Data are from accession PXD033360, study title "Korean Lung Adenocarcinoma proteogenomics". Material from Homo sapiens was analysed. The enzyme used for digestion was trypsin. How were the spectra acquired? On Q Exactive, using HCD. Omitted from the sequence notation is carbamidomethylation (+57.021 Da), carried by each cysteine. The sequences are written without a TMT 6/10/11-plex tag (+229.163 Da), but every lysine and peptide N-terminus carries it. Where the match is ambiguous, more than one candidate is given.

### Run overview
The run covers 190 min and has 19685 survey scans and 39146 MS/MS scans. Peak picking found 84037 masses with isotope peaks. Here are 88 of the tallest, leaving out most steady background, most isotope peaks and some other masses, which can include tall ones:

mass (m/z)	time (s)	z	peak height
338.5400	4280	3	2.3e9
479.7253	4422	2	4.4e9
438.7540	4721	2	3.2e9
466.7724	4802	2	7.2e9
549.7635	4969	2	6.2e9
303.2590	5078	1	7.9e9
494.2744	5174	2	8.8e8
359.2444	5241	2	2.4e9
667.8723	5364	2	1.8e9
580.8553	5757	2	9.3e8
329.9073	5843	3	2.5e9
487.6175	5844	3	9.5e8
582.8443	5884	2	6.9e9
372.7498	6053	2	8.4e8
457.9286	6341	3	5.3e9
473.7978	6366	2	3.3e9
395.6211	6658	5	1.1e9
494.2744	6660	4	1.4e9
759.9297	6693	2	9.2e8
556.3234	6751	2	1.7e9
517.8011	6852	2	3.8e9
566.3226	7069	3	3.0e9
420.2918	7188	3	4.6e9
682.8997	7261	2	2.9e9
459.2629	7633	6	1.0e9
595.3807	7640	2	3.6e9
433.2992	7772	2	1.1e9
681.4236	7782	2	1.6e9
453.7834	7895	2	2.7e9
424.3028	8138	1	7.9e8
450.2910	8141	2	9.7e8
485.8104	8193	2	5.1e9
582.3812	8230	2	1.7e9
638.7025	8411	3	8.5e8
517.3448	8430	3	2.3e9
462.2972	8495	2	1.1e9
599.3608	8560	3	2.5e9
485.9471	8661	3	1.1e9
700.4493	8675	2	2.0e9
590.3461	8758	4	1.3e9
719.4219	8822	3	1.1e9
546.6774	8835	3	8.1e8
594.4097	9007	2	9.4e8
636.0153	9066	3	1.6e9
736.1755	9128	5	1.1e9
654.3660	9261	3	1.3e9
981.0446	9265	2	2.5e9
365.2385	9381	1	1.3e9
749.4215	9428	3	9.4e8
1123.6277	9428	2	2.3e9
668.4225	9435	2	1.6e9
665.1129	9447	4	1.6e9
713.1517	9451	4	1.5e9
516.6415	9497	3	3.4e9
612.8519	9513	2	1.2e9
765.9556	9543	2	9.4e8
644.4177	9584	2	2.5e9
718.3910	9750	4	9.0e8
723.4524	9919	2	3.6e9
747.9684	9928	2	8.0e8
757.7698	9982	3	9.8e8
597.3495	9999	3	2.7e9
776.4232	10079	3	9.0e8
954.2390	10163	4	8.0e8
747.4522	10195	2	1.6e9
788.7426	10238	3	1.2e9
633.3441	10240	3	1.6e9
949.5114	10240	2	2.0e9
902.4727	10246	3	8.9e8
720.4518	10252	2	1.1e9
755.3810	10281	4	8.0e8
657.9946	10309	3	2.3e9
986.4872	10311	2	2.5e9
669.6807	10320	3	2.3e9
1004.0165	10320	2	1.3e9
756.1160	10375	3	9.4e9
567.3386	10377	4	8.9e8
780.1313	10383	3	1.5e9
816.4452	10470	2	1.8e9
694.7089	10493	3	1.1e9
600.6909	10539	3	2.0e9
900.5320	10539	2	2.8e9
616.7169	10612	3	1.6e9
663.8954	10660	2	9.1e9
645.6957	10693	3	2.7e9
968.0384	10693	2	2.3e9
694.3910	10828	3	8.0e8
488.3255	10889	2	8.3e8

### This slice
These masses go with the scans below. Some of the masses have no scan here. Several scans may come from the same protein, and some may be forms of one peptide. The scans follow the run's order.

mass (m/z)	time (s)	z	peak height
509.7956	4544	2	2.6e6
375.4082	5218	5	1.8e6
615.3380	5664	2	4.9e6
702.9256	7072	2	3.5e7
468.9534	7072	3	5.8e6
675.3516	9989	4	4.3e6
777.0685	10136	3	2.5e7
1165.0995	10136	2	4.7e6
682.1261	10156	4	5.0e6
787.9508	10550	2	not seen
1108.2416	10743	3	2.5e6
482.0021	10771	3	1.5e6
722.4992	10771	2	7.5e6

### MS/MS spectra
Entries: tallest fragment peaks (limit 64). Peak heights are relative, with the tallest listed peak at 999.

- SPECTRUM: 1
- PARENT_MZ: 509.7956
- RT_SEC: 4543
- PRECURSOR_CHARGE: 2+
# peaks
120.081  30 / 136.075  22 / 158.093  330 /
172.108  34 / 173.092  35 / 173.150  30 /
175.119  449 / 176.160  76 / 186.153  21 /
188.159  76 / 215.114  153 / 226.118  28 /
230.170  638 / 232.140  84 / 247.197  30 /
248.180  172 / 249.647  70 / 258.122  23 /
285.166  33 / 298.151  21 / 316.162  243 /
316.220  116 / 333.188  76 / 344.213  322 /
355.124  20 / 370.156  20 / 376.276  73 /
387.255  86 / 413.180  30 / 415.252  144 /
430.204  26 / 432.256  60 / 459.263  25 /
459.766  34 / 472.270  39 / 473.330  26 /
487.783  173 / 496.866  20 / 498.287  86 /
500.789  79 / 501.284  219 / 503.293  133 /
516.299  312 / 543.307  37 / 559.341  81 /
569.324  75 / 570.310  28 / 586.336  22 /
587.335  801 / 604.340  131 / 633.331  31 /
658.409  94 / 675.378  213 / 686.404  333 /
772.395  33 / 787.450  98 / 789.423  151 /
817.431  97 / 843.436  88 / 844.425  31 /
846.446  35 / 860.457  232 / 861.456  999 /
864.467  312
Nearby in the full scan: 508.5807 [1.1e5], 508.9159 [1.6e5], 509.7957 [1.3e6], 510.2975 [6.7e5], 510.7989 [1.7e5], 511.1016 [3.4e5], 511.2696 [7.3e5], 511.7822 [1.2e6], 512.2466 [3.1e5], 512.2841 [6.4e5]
ID: NATAVTGR
Estimated confidence: firm, 99%
Fragment ions: 175.12 is y1 +R, 232.14 is y2 +G, 333.19 is y3 +T, 432.26 is y4 +V, 503.29 is y5 +A, 604.34 is y6 +T, 675.38 is y7 +A, 344.21 is b1 +N, 415.25 is b2 +A, 516.30 is b3 +T, 587.34 is b4 +A, 686.40 is b5 +V, 787.45 is b6 +T, 158.09 is y1-NH3, 215.11 is y2-NH3, 316.16 is y3-NH3, 586.34 is y6-H2O, 498.29 is b3-H2O, 569.32 is b4-H2O, 570.31 is b4-NH3, 316.22 is a1, 387.26 is a2, 559.34 is a4, 658.41 is a5, 500.79 is precursor-H2O 2+, 501.28 is precursor-NH3 2+, 173.09 is internal AT, 230.17 is tag ion

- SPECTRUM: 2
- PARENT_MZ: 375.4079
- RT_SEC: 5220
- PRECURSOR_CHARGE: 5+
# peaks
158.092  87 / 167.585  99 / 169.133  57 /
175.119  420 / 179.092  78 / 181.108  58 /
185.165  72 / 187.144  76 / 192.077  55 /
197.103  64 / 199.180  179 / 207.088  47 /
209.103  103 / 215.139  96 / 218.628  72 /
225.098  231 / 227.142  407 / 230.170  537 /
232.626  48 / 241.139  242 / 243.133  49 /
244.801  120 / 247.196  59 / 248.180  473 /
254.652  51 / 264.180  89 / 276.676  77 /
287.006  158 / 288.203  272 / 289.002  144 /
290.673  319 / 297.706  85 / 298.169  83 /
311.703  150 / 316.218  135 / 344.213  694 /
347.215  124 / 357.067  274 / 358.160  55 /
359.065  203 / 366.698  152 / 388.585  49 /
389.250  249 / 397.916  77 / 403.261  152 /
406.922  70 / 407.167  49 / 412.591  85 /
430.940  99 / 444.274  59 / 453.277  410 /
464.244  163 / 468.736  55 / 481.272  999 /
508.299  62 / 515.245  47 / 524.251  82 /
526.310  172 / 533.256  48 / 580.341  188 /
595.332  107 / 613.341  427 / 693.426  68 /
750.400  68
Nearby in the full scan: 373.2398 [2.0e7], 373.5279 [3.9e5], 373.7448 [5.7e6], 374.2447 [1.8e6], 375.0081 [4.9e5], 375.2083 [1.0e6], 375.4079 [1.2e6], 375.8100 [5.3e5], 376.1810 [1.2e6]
ID: NHVLLEDAHSHTLR selected as M+2
Estimated confidence: firm, 99%
Fragment ions: 175.12 is y1 +R, 288.20 is y2 +L, 389.25 is y3 +T, 526.31 is y4 +H, 613.34 is y5 +S, 750.40 is y6 +H, 468.74 is y8 2+ +DA, 533.26 is y9 2+ +E, 344.21 is b1 +N, 481.27 is b2 +H, 241.14 is b2 2+, 580.34 is b3 +V, 290.67 is b3 2+, 693.43 is b4 +L, 347.22 is b4 2+, 158.09 is y1-NH3, 508.30 is y4-H2O, 254.65 is y4-H2O 2+, 595.33 is y5-H2O, 298.17 is y5-H2O 2+, 366.70 is y6-H2O 2+, 524.25 is y9-H2O 2+, 232.63 is b2-NH3 2+, 316.22 is a1, 453.28 is a2, 181.11 is internal AH-CO, 187.14 is internal TL-CO, 197.10 is internal HS-CO, 207.09 is internal HS-H2O, 209.10 is internal AH, 215.14 is internal TL, 225.10 is internal HS, 243.13 is internal LE, 358.16 is internal LED, 230.17 is tag ion

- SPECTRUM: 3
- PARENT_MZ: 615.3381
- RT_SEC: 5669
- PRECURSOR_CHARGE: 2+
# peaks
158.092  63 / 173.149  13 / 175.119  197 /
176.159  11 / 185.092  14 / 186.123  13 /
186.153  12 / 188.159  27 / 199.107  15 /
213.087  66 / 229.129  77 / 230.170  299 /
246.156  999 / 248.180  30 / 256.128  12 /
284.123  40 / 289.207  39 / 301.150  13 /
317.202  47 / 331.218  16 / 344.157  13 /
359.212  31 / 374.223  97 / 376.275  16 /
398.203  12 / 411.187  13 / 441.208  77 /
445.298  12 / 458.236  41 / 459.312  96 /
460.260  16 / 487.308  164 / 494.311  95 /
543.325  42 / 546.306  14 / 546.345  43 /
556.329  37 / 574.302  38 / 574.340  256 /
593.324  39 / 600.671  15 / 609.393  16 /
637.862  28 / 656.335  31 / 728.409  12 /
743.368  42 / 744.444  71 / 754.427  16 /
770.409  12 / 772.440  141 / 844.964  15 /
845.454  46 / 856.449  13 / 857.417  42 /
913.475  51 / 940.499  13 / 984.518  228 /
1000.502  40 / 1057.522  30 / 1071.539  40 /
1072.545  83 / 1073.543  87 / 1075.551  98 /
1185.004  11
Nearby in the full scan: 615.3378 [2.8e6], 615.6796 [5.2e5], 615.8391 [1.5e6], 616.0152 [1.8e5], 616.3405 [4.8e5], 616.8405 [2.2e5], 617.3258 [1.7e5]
ID: SGLSPTPDAR
Estimated confidence: firm, 99%
Fragment ions: 175.12 is y1 +R, 246.16 is y2 +A, 458.24 is y4 +PD, 656.34 is y6 +PT, 743.37 is y7 +S, 856.45 is y8 +L, 913.48 is y9 +G, 317.20 is b1 +S, 374.22 is b2 +G, 487.31 is b3 +L, 574.34 is b4 +S, 772.44 is b6 +PT, 984.52 is b8 +PD, 158.09 is y1-NH3, 229.13 is y2-NH3, 344.16 is y3-NH3, 441.21 is y4-NH3, 556.33 is b4-H2O, 754.43 is b6-H2O, 289.21 is a1, 459.31 is a3, 546.35 is a4, 744.44 is a6, 185.09 is internal SP, 199.11 is internal PT, 213.09 is internal PD, 284.12 is internal PDA, 411.19 is internal PTPD, 230.17 is tag ion

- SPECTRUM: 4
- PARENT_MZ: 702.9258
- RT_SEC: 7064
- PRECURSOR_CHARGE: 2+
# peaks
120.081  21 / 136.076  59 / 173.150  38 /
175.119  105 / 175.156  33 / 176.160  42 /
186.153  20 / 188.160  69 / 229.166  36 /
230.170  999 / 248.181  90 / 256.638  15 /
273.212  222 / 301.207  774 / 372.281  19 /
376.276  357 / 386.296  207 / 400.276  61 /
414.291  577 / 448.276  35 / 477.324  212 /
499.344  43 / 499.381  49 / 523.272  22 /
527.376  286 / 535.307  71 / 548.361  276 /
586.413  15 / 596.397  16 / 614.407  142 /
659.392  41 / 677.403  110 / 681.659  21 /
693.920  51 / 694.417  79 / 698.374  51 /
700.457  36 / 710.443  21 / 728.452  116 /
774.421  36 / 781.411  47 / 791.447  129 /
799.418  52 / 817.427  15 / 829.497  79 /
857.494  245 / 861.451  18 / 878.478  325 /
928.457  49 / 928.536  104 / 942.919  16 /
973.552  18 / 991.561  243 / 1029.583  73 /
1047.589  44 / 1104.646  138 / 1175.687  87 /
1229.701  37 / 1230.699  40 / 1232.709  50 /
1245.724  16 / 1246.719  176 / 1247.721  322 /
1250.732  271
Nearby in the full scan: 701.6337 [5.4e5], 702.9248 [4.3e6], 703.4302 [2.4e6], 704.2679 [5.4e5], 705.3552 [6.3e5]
ID: AILSNEATK
Estimated confidence: firm, 99%
Fragment ions: 376.28 is y1 +K, 477.32 is y2 +T, 548.36 is y3 +A, 677.40 is y4 +E, 791.45 is y5 +N, 878.48 is y6 +S, 991.56 is y7 +L, 1104.65 is y8 +I, 301.21 is b1 +A, 414.29 is b2 +I, 527.38 is b3 +L, 614.41 is b4 +S, 728.45 is b5 +N, 857.49 is b6 +E, 928.54 is b7 +A, 1029.58 is b8 +T, 659.39 is y4-H2O, 774.42 is y5-NH3, 861.45 is y6-NH3, 973.55 is y7-H2O, 596.40 is b4-H2O, 710.44 is b5-H2O, 273.21 is a1, 386.30 is a2, 499.38 is a3, 586.41 is a4, 700.46 is a5, 829.50 is a6, 693.92 is precursor-H2O 2+, 694.42 is precursor-NH3 2+, 230.17 is tag ion

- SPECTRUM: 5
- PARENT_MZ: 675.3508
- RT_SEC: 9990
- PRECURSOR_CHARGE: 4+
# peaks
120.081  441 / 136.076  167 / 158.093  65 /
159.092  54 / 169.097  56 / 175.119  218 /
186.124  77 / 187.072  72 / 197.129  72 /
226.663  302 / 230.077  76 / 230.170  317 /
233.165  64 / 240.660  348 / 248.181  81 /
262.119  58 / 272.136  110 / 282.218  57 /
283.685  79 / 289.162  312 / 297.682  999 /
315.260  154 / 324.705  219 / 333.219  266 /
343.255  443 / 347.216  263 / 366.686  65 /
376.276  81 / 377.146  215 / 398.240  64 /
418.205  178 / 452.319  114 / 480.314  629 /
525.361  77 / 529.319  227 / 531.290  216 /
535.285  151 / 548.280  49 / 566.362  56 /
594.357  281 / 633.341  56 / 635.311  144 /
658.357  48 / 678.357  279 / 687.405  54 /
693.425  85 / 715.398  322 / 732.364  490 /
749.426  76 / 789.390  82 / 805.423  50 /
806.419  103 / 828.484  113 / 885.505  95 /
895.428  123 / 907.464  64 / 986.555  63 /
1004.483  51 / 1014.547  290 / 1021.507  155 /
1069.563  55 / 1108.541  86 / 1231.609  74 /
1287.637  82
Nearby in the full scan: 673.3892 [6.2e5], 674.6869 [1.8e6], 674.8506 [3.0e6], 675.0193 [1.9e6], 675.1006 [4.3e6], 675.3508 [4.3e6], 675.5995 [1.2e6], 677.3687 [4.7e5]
ID: LHNVFNDFLM(ox)LSNTQFIENR selected as M+1
Estimated confidence: firm, 99%
Fragment ions: 175.12 is y1 +R, 289.16 is y2 +N, 418.21 is y3 +E, 531.29 is y4 +I, 678.36 is y5 +F, 806.42 is y6 +Q, 907.46 is y7 +T, 1021.51 is y8 +N, 1108.54 is y9 +S, 343.26 is b1 +L, 480.31 is b2 +H, 240.66 is b2 2+, 594.36 is b3 +N, 297.68 is b3 2+, 693.43 is b4 +V, 347.22 is b4 2+, 1069.56 is b7 +FND, 535.29 is b7 2+, 158.09 is y1-NH3, 272.14 is y2-NH3, 789.39 is y6-NH3, 1004.48 is y8-NH3, 732.36 is y12-H2O 2+, 315.26 is a1, 452.32 is a2, 566.36 is a3, 230.08 is internal ND, 262.12 is internal FN, 377.15 is internal FND, 120.08 is immonium F, 230.17 is tag ion

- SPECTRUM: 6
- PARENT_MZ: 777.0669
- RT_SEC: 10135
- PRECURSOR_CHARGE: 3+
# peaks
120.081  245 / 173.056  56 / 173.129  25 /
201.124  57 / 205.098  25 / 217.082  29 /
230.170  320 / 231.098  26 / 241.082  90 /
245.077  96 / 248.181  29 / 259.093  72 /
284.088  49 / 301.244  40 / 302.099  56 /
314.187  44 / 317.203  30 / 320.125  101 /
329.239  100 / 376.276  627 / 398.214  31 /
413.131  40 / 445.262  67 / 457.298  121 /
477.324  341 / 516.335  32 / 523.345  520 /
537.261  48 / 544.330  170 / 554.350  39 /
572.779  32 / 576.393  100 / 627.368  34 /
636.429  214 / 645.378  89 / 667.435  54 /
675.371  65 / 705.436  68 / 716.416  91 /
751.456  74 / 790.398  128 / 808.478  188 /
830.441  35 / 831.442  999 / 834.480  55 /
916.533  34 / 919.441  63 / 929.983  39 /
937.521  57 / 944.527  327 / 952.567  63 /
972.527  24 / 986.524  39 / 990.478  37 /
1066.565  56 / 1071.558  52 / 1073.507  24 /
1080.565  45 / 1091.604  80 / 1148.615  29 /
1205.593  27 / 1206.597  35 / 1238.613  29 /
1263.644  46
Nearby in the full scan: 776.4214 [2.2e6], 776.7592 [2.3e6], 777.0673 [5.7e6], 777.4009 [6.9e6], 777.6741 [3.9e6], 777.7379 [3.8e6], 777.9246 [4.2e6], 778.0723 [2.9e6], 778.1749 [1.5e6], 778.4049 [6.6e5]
ID: VQSTADIFGDEEGDLFK
Estimated confidence: firm, 99%
Fragment ions: 376.28 is y1 +K, 523.35 is y2 +F, 636.43 is y3 +L, 751.46 is y4 +D, 808.48 is y5 +G, 937.52 is y6 +E, 1066.57 is y7 +E, 1238.61 is y9 +GD, 329.24 is b1 +V, 457.30 is b2 +Q, 544.33 is b3 +S, 645.38 is b4 +T, 716.42 is b5 +A, 831.44 is b6 +D, 944.53 is b7 +I, 1091.60 is b8 +F, 1148.62 is b9 +G, 1263.64 is b10 +D, 627.37 is b4-H2O, 301.24 is a1, 516.34 is a3, 916.53 is a7, 173.06 is internal GD, 205.10 is internal FG, 217.08 is internal DE-CO, 231.10 is internal EE-CO, 241.08 is internal EE-H2O, 245.08 is internal DE, 259.09 is internal EE, 284.09 is internal GDE-H2O, 302.10 is internal GDE, 320.13 is internal FGD, 120.08 is immonium F, 230.17 is tag ion
Likely co-fragmented peptide: PGGLLLGDVAPNFEANTTVGR (3+), giving 554.35 is b4, 667.44 is b5, 952.57 is b8, 1205.59 is y11

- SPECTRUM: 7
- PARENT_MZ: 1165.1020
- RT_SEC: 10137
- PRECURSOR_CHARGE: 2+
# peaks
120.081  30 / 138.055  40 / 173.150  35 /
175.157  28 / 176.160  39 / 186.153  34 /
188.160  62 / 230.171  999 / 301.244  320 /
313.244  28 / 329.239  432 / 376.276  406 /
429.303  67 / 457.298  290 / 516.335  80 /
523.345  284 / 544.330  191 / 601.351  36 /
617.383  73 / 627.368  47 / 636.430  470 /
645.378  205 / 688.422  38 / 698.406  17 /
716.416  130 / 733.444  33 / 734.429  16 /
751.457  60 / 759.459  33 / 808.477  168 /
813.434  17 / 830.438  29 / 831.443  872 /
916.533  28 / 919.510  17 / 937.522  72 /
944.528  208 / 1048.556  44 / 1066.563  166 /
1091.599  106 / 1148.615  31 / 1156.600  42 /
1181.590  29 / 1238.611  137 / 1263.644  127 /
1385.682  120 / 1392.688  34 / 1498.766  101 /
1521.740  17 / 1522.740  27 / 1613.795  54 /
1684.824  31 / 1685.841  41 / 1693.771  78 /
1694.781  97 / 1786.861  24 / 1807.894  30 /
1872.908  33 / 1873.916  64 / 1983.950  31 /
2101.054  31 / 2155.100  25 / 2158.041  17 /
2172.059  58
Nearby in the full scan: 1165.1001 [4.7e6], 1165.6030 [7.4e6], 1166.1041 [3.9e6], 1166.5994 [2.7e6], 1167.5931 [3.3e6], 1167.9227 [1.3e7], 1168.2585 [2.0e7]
The same neutral mass as scan 6, at another charge and at about the same time. Recurring here: that scan's y1, y2, y3, y4, y5, y6, y7 and y9.
ID: VQSTADIFGDEEGDLFK
Estimated confidence: firm, 99%
Fragment ions: 376.28 is y1 +K, 523.35 is y2 +F, 636.43 is y3 +L, 751.46 is y4 +D, 808.48 is y5 +G, 937.52 is y6 +E, 1066.56 is y7 +E, 1181.59 is y8 +D, 1238.61 is y9 +G, 1385.68 is y10 +F, 1498.77 is y11 +I, 1613.80 is y12 +D, 1684.82 is y13 +A, 1872.91 is y15 +ST, 329.24 is b1 +V, 457.30 is b2 +Q, 544.33 is b3 +S, 645.38 is b4 +T, 716.42 is b5 +A, 831.44 is b6 +D, 944.53 is b7 +I, 1091.60 is b8 +F, 1148.62 is b9 +G, 1263.64 is b10 +D, 1392.69 is b11 +E, 1521.74 is b12 +E, 1693.77 is b14 +GD, 733.44 is y4-H2O, 734.43 is y4-NH3, 919.51 is y6-H2O, 1048.56 is y7-H2O, 1983.95 is y16-NH3, 627.37 is b4-H2O, 698.41 is b5-H2O, 813.43 is b6-H2O, 301.24 is a1, 429.30 is a2, 516.34 is a3, 617.38 is a4, 688.42 is a5, 916.53 is a7, 1156.60 is precursor-NH3 2+, 120.08 is immonium F, 230.17 is tag ion, 1522.74 is b12 13C, 1685.84 is y13 13C, 1694.78 is b14 13C, 1873.92 is y15 13C

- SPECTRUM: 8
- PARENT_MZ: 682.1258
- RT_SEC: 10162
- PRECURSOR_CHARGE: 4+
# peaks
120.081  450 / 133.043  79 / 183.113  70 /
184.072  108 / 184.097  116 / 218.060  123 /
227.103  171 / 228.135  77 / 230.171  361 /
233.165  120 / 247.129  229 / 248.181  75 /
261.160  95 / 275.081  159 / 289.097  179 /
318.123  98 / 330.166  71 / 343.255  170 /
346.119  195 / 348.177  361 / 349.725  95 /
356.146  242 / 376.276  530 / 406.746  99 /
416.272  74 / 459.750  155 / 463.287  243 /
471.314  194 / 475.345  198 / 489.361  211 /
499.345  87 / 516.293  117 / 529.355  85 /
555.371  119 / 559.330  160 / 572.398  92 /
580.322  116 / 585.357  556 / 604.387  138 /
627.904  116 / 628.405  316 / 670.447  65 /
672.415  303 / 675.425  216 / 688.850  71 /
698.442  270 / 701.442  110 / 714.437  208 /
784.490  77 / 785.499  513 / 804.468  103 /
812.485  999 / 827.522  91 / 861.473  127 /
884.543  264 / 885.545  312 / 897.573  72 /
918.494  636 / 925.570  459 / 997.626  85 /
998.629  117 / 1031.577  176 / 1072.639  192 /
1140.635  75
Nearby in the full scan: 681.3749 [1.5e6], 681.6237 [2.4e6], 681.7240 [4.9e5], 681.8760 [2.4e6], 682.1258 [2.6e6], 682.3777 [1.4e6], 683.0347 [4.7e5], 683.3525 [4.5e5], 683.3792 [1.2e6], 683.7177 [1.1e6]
ID: LQNLNIFLVGCGAIGCEM(ox)LK selected as M+1
Estimated confidence: good, 90%
Fragment ions: 376.28 is y1 +K, 489.36 is y2 +L, 343.26 is b1 +L, 471.31 is b2 +Q, 585.36 is b3 +N, 698.44 is b4 +L, 812.49 is b5 +N, 925.57 is b6 +I, 1072.64 is b7 +F, 572.40 is y3-CH4SO, 701.44 is y4-CH4SO, 861.47 is y5-CH4SO, 918.49 is y6-CH4SO, 1031.58 is y7-CH4SO, 670.45 is a4, 784.49 is a5, 897.57 is a6, 275.08 is internal GCG, 289.10 is internal CGA, 346.12 is internal GCGA, 120.08 is immonium F, 133.04 is immonium C(cam), 230.17 is tag ion, 785.50 is a5 13C

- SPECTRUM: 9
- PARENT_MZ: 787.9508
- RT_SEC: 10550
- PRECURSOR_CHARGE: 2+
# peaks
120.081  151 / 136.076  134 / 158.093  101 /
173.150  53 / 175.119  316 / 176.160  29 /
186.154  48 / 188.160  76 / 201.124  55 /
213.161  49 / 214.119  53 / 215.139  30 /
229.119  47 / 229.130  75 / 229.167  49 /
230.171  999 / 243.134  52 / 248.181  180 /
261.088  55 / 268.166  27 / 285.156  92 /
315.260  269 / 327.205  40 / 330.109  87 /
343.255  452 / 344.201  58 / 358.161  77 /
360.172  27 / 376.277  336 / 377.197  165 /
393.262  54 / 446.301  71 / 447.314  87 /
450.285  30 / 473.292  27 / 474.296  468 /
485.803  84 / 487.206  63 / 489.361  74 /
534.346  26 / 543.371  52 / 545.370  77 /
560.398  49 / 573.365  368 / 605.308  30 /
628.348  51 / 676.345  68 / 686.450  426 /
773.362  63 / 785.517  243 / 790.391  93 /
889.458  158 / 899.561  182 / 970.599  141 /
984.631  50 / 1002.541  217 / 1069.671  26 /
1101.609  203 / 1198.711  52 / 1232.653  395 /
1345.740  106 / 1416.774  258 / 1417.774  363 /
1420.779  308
ID: LMVLVNAVEMAR
Estimated confidence: firm, 99%
Fragment ions: 175.12 is y1 +R, 377.20 is y3 +MA, 605.31 is y5 +VE, 676.35 is y6 +A, 790.39 is y7 +N, 889.46 is y8 +V, 1002.54 is y9 +L, 1101.61 is y10 +V, 1232.65 is y11 +M, 343.26 is b1 +L, 474.30 is b2 +M, 573.37 is b3 +V, 686.45 is b4 +L, 785.52 is b5 +V, 899.56 is b6 +N, 970.60 is b7 +A, 1069.67 is b8 +V, 1198.71 is b9 +E, 158.09 is y1-NH3, 229.13 is y2-NH3, 360.17 is y3-NH3, 773.36 is y7-NH3, 315.26 is a1, 446.30 is a2, 545.37 is a3, 201.12 is internal VE-CO, 213.16 is internal VL, 214.12 is internal VN, 229.12 is internal VE, 285.16 is internal VNA, 327.21 is internal LVN, 344.20 is internal MVL, 230.17 is tag ion

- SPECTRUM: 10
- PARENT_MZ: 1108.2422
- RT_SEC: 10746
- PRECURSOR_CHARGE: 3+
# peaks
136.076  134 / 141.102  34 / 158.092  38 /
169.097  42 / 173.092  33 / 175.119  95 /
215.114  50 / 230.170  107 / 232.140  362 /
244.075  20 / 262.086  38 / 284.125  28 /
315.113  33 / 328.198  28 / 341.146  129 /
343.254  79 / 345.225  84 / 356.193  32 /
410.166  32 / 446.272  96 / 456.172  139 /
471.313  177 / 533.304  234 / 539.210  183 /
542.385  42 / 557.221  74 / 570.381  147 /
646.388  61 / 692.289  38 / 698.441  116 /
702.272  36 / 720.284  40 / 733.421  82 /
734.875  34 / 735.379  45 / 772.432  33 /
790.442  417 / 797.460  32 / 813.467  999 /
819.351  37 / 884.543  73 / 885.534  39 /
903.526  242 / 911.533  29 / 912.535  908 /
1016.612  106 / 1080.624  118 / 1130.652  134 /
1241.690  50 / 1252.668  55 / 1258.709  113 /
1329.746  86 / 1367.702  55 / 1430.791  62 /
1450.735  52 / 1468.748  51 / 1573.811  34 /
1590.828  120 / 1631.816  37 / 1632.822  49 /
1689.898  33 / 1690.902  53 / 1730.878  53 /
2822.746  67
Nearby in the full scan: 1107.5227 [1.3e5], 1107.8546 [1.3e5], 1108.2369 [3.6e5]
ID: LQVQDVPAGDDTYVCTAQNLLGSISTIGR selected as M+2
Estimated confidence: firm, 99%
Fragment ions: 175.12 is y1 +R, 232.14 is y2 +G, 345.23 is y3 +I, 446.27 is y4 +T, 533.30 is y5 +S, 646.39 is y6 +I, 733.42 is y7 +S, 790.44 is y8 +G, 903.53 is y9 +L, 1016.61 is y10 +L, 1130.65 is y11 +N, 1258.71 is y12 +Q, 1329.75 is y13 +A, 1430.79 is y14 +T, 1590.83 is y15 +C, 1689.90 is y16 +V, 343.25 is b1 +L, 471.31 is b2 +Q, 570.38 is b3 +V, 698.44 is b4 +Q, 813.47 is b5 +D, 912.54 is b6 +V, 1080.62 is b8 +PA, 1252.67 is b10 +GD, 1367.70 is b11 +D, 1468.75 is b12 +T, 1631.82 is b13 +Y, 1730.88 is b14 +V, 158.09 is y1-NH3, 215.11 is y2-NH3, 328.20 is y3-NH3, 772.43 is y8-H2O, 1241.69 is y12-NH3, 1573.81 is y15-NH3, 1450.74 is b12-H2O, 542.39 is a3, 884.54 is a6, 141.10 is internal PA-CO, 169.10 is internal PA, 173.09 is internal TA, 244.08 is internal CT-H2O, 262.09 is internal CT, 341.15 is internal PAGD, 356.19 is internal QVQ, 456.17 is internal PAGDD, 557.22 is internal PAGDDT, 136.08 is immonium Y, 230.17 is tag ion, 1632.82 is b13 13C, 1690.90 is y16 13C

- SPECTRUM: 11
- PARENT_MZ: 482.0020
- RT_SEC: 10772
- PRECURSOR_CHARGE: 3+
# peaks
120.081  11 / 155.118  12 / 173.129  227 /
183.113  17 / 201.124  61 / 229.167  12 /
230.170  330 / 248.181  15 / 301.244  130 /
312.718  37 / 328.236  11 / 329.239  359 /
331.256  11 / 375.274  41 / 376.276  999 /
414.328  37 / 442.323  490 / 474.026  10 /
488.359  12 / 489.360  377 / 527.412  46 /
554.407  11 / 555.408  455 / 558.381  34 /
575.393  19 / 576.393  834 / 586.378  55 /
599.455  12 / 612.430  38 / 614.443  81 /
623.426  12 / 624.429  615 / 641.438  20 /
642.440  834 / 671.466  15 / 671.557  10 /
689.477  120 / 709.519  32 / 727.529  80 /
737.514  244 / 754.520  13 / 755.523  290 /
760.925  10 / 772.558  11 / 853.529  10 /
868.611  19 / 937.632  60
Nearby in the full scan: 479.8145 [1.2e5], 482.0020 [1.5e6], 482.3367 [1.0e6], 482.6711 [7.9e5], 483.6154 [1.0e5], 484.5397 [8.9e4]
ID: VLLSLLSIK
Estimated confidence: firm, 99%
Fragment ions: 376.28 is y1 +K, 489.36 is y2 +I, 576.39 is y3 +S, 689.48 is y4 +L, 558.38 is y8 2+, 329.24 is b1 +V, 442.32 is b2 +L, 555.41 is b3 +L, 642.44 is b4 +S, 755.52 is b5 +L, 868.61 is b6 +L, 671.47 is y4-H2O, 624.43 is b4-H2O, 737.51 is b5-H2O, 937.63 is b7-H2O, 301.24 is a1, 414.33 is a2, 527.41 is a3, 614.44 is a4, 727.53 is a5, 173.13 is internal LS-CO, 183.11 is internal LS-H2O, 201.12 is internal LS, 230.17 is tag ion

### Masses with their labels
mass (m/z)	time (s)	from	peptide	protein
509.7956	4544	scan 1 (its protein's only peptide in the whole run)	NATAVTGR	ATAD3B (or a close relative) (rests on one peptide)
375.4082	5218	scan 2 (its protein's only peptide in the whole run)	NHVLLEDAHSHTLR selected as M+2	SIGLEC1 (rests on one peptide)
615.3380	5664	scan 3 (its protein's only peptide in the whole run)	SGLSPTPDAR	SIGLEC1 (rests on one peptide)
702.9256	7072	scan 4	AILSNEATK	UBA6
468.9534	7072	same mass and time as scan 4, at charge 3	AILSNEATK	UBA6
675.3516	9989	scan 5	LHNVFNDFLM(ox)LSNTQFIENR selected as M+1	WASHC2A (or a close relative)
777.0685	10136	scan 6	VQSTADIFGDEEGDLFK	WASHC2A (or a close relative)
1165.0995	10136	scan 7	VQSTADIFGDEEGDLFK	WASHC2A (or a close relative)
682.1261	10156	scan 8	LQNLNIFLVGCGAIGCEM(ox)LK selected as M+1	UBA6
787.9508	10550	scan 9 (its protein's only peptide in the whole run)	LMVLVNAVEMAR	POLD1 (rests on one peptide)
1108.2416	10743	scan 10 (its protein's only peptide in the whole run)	LQVQDVPAGDDTYVCTAQNLLGSISTIGR selected as M+2	SIGLEC1 (rests on one peptide)
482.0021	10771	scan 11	VLLSLLSIK	DCAF1
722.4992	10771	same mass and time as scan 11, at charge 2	VLLSLLSIK	DCAF1

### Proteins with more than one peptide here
- Scans 2, 3 and 10: 3 peptides of Sialoadhesin (SIGLEC1, Q9BZZ2). These scans cover residues 363-376, 533-542 and 1411-1439 of its 1709 residues.
- Scans 4 and 8: 2 peptides of Ubiquitin-like modifier-activating enzyme 6 (UBA6, A0AVT1). These scans cover residues 458-477 and 831-839 of its 1052 residues.
- Scans 5, 6 and 7: 2 peptides of WASH complex subunit 2A (WASHC2A, Q641Q2). These scans cover residues 79-98 and 476-492 of its 1341 residues. Each could also come from a close relative.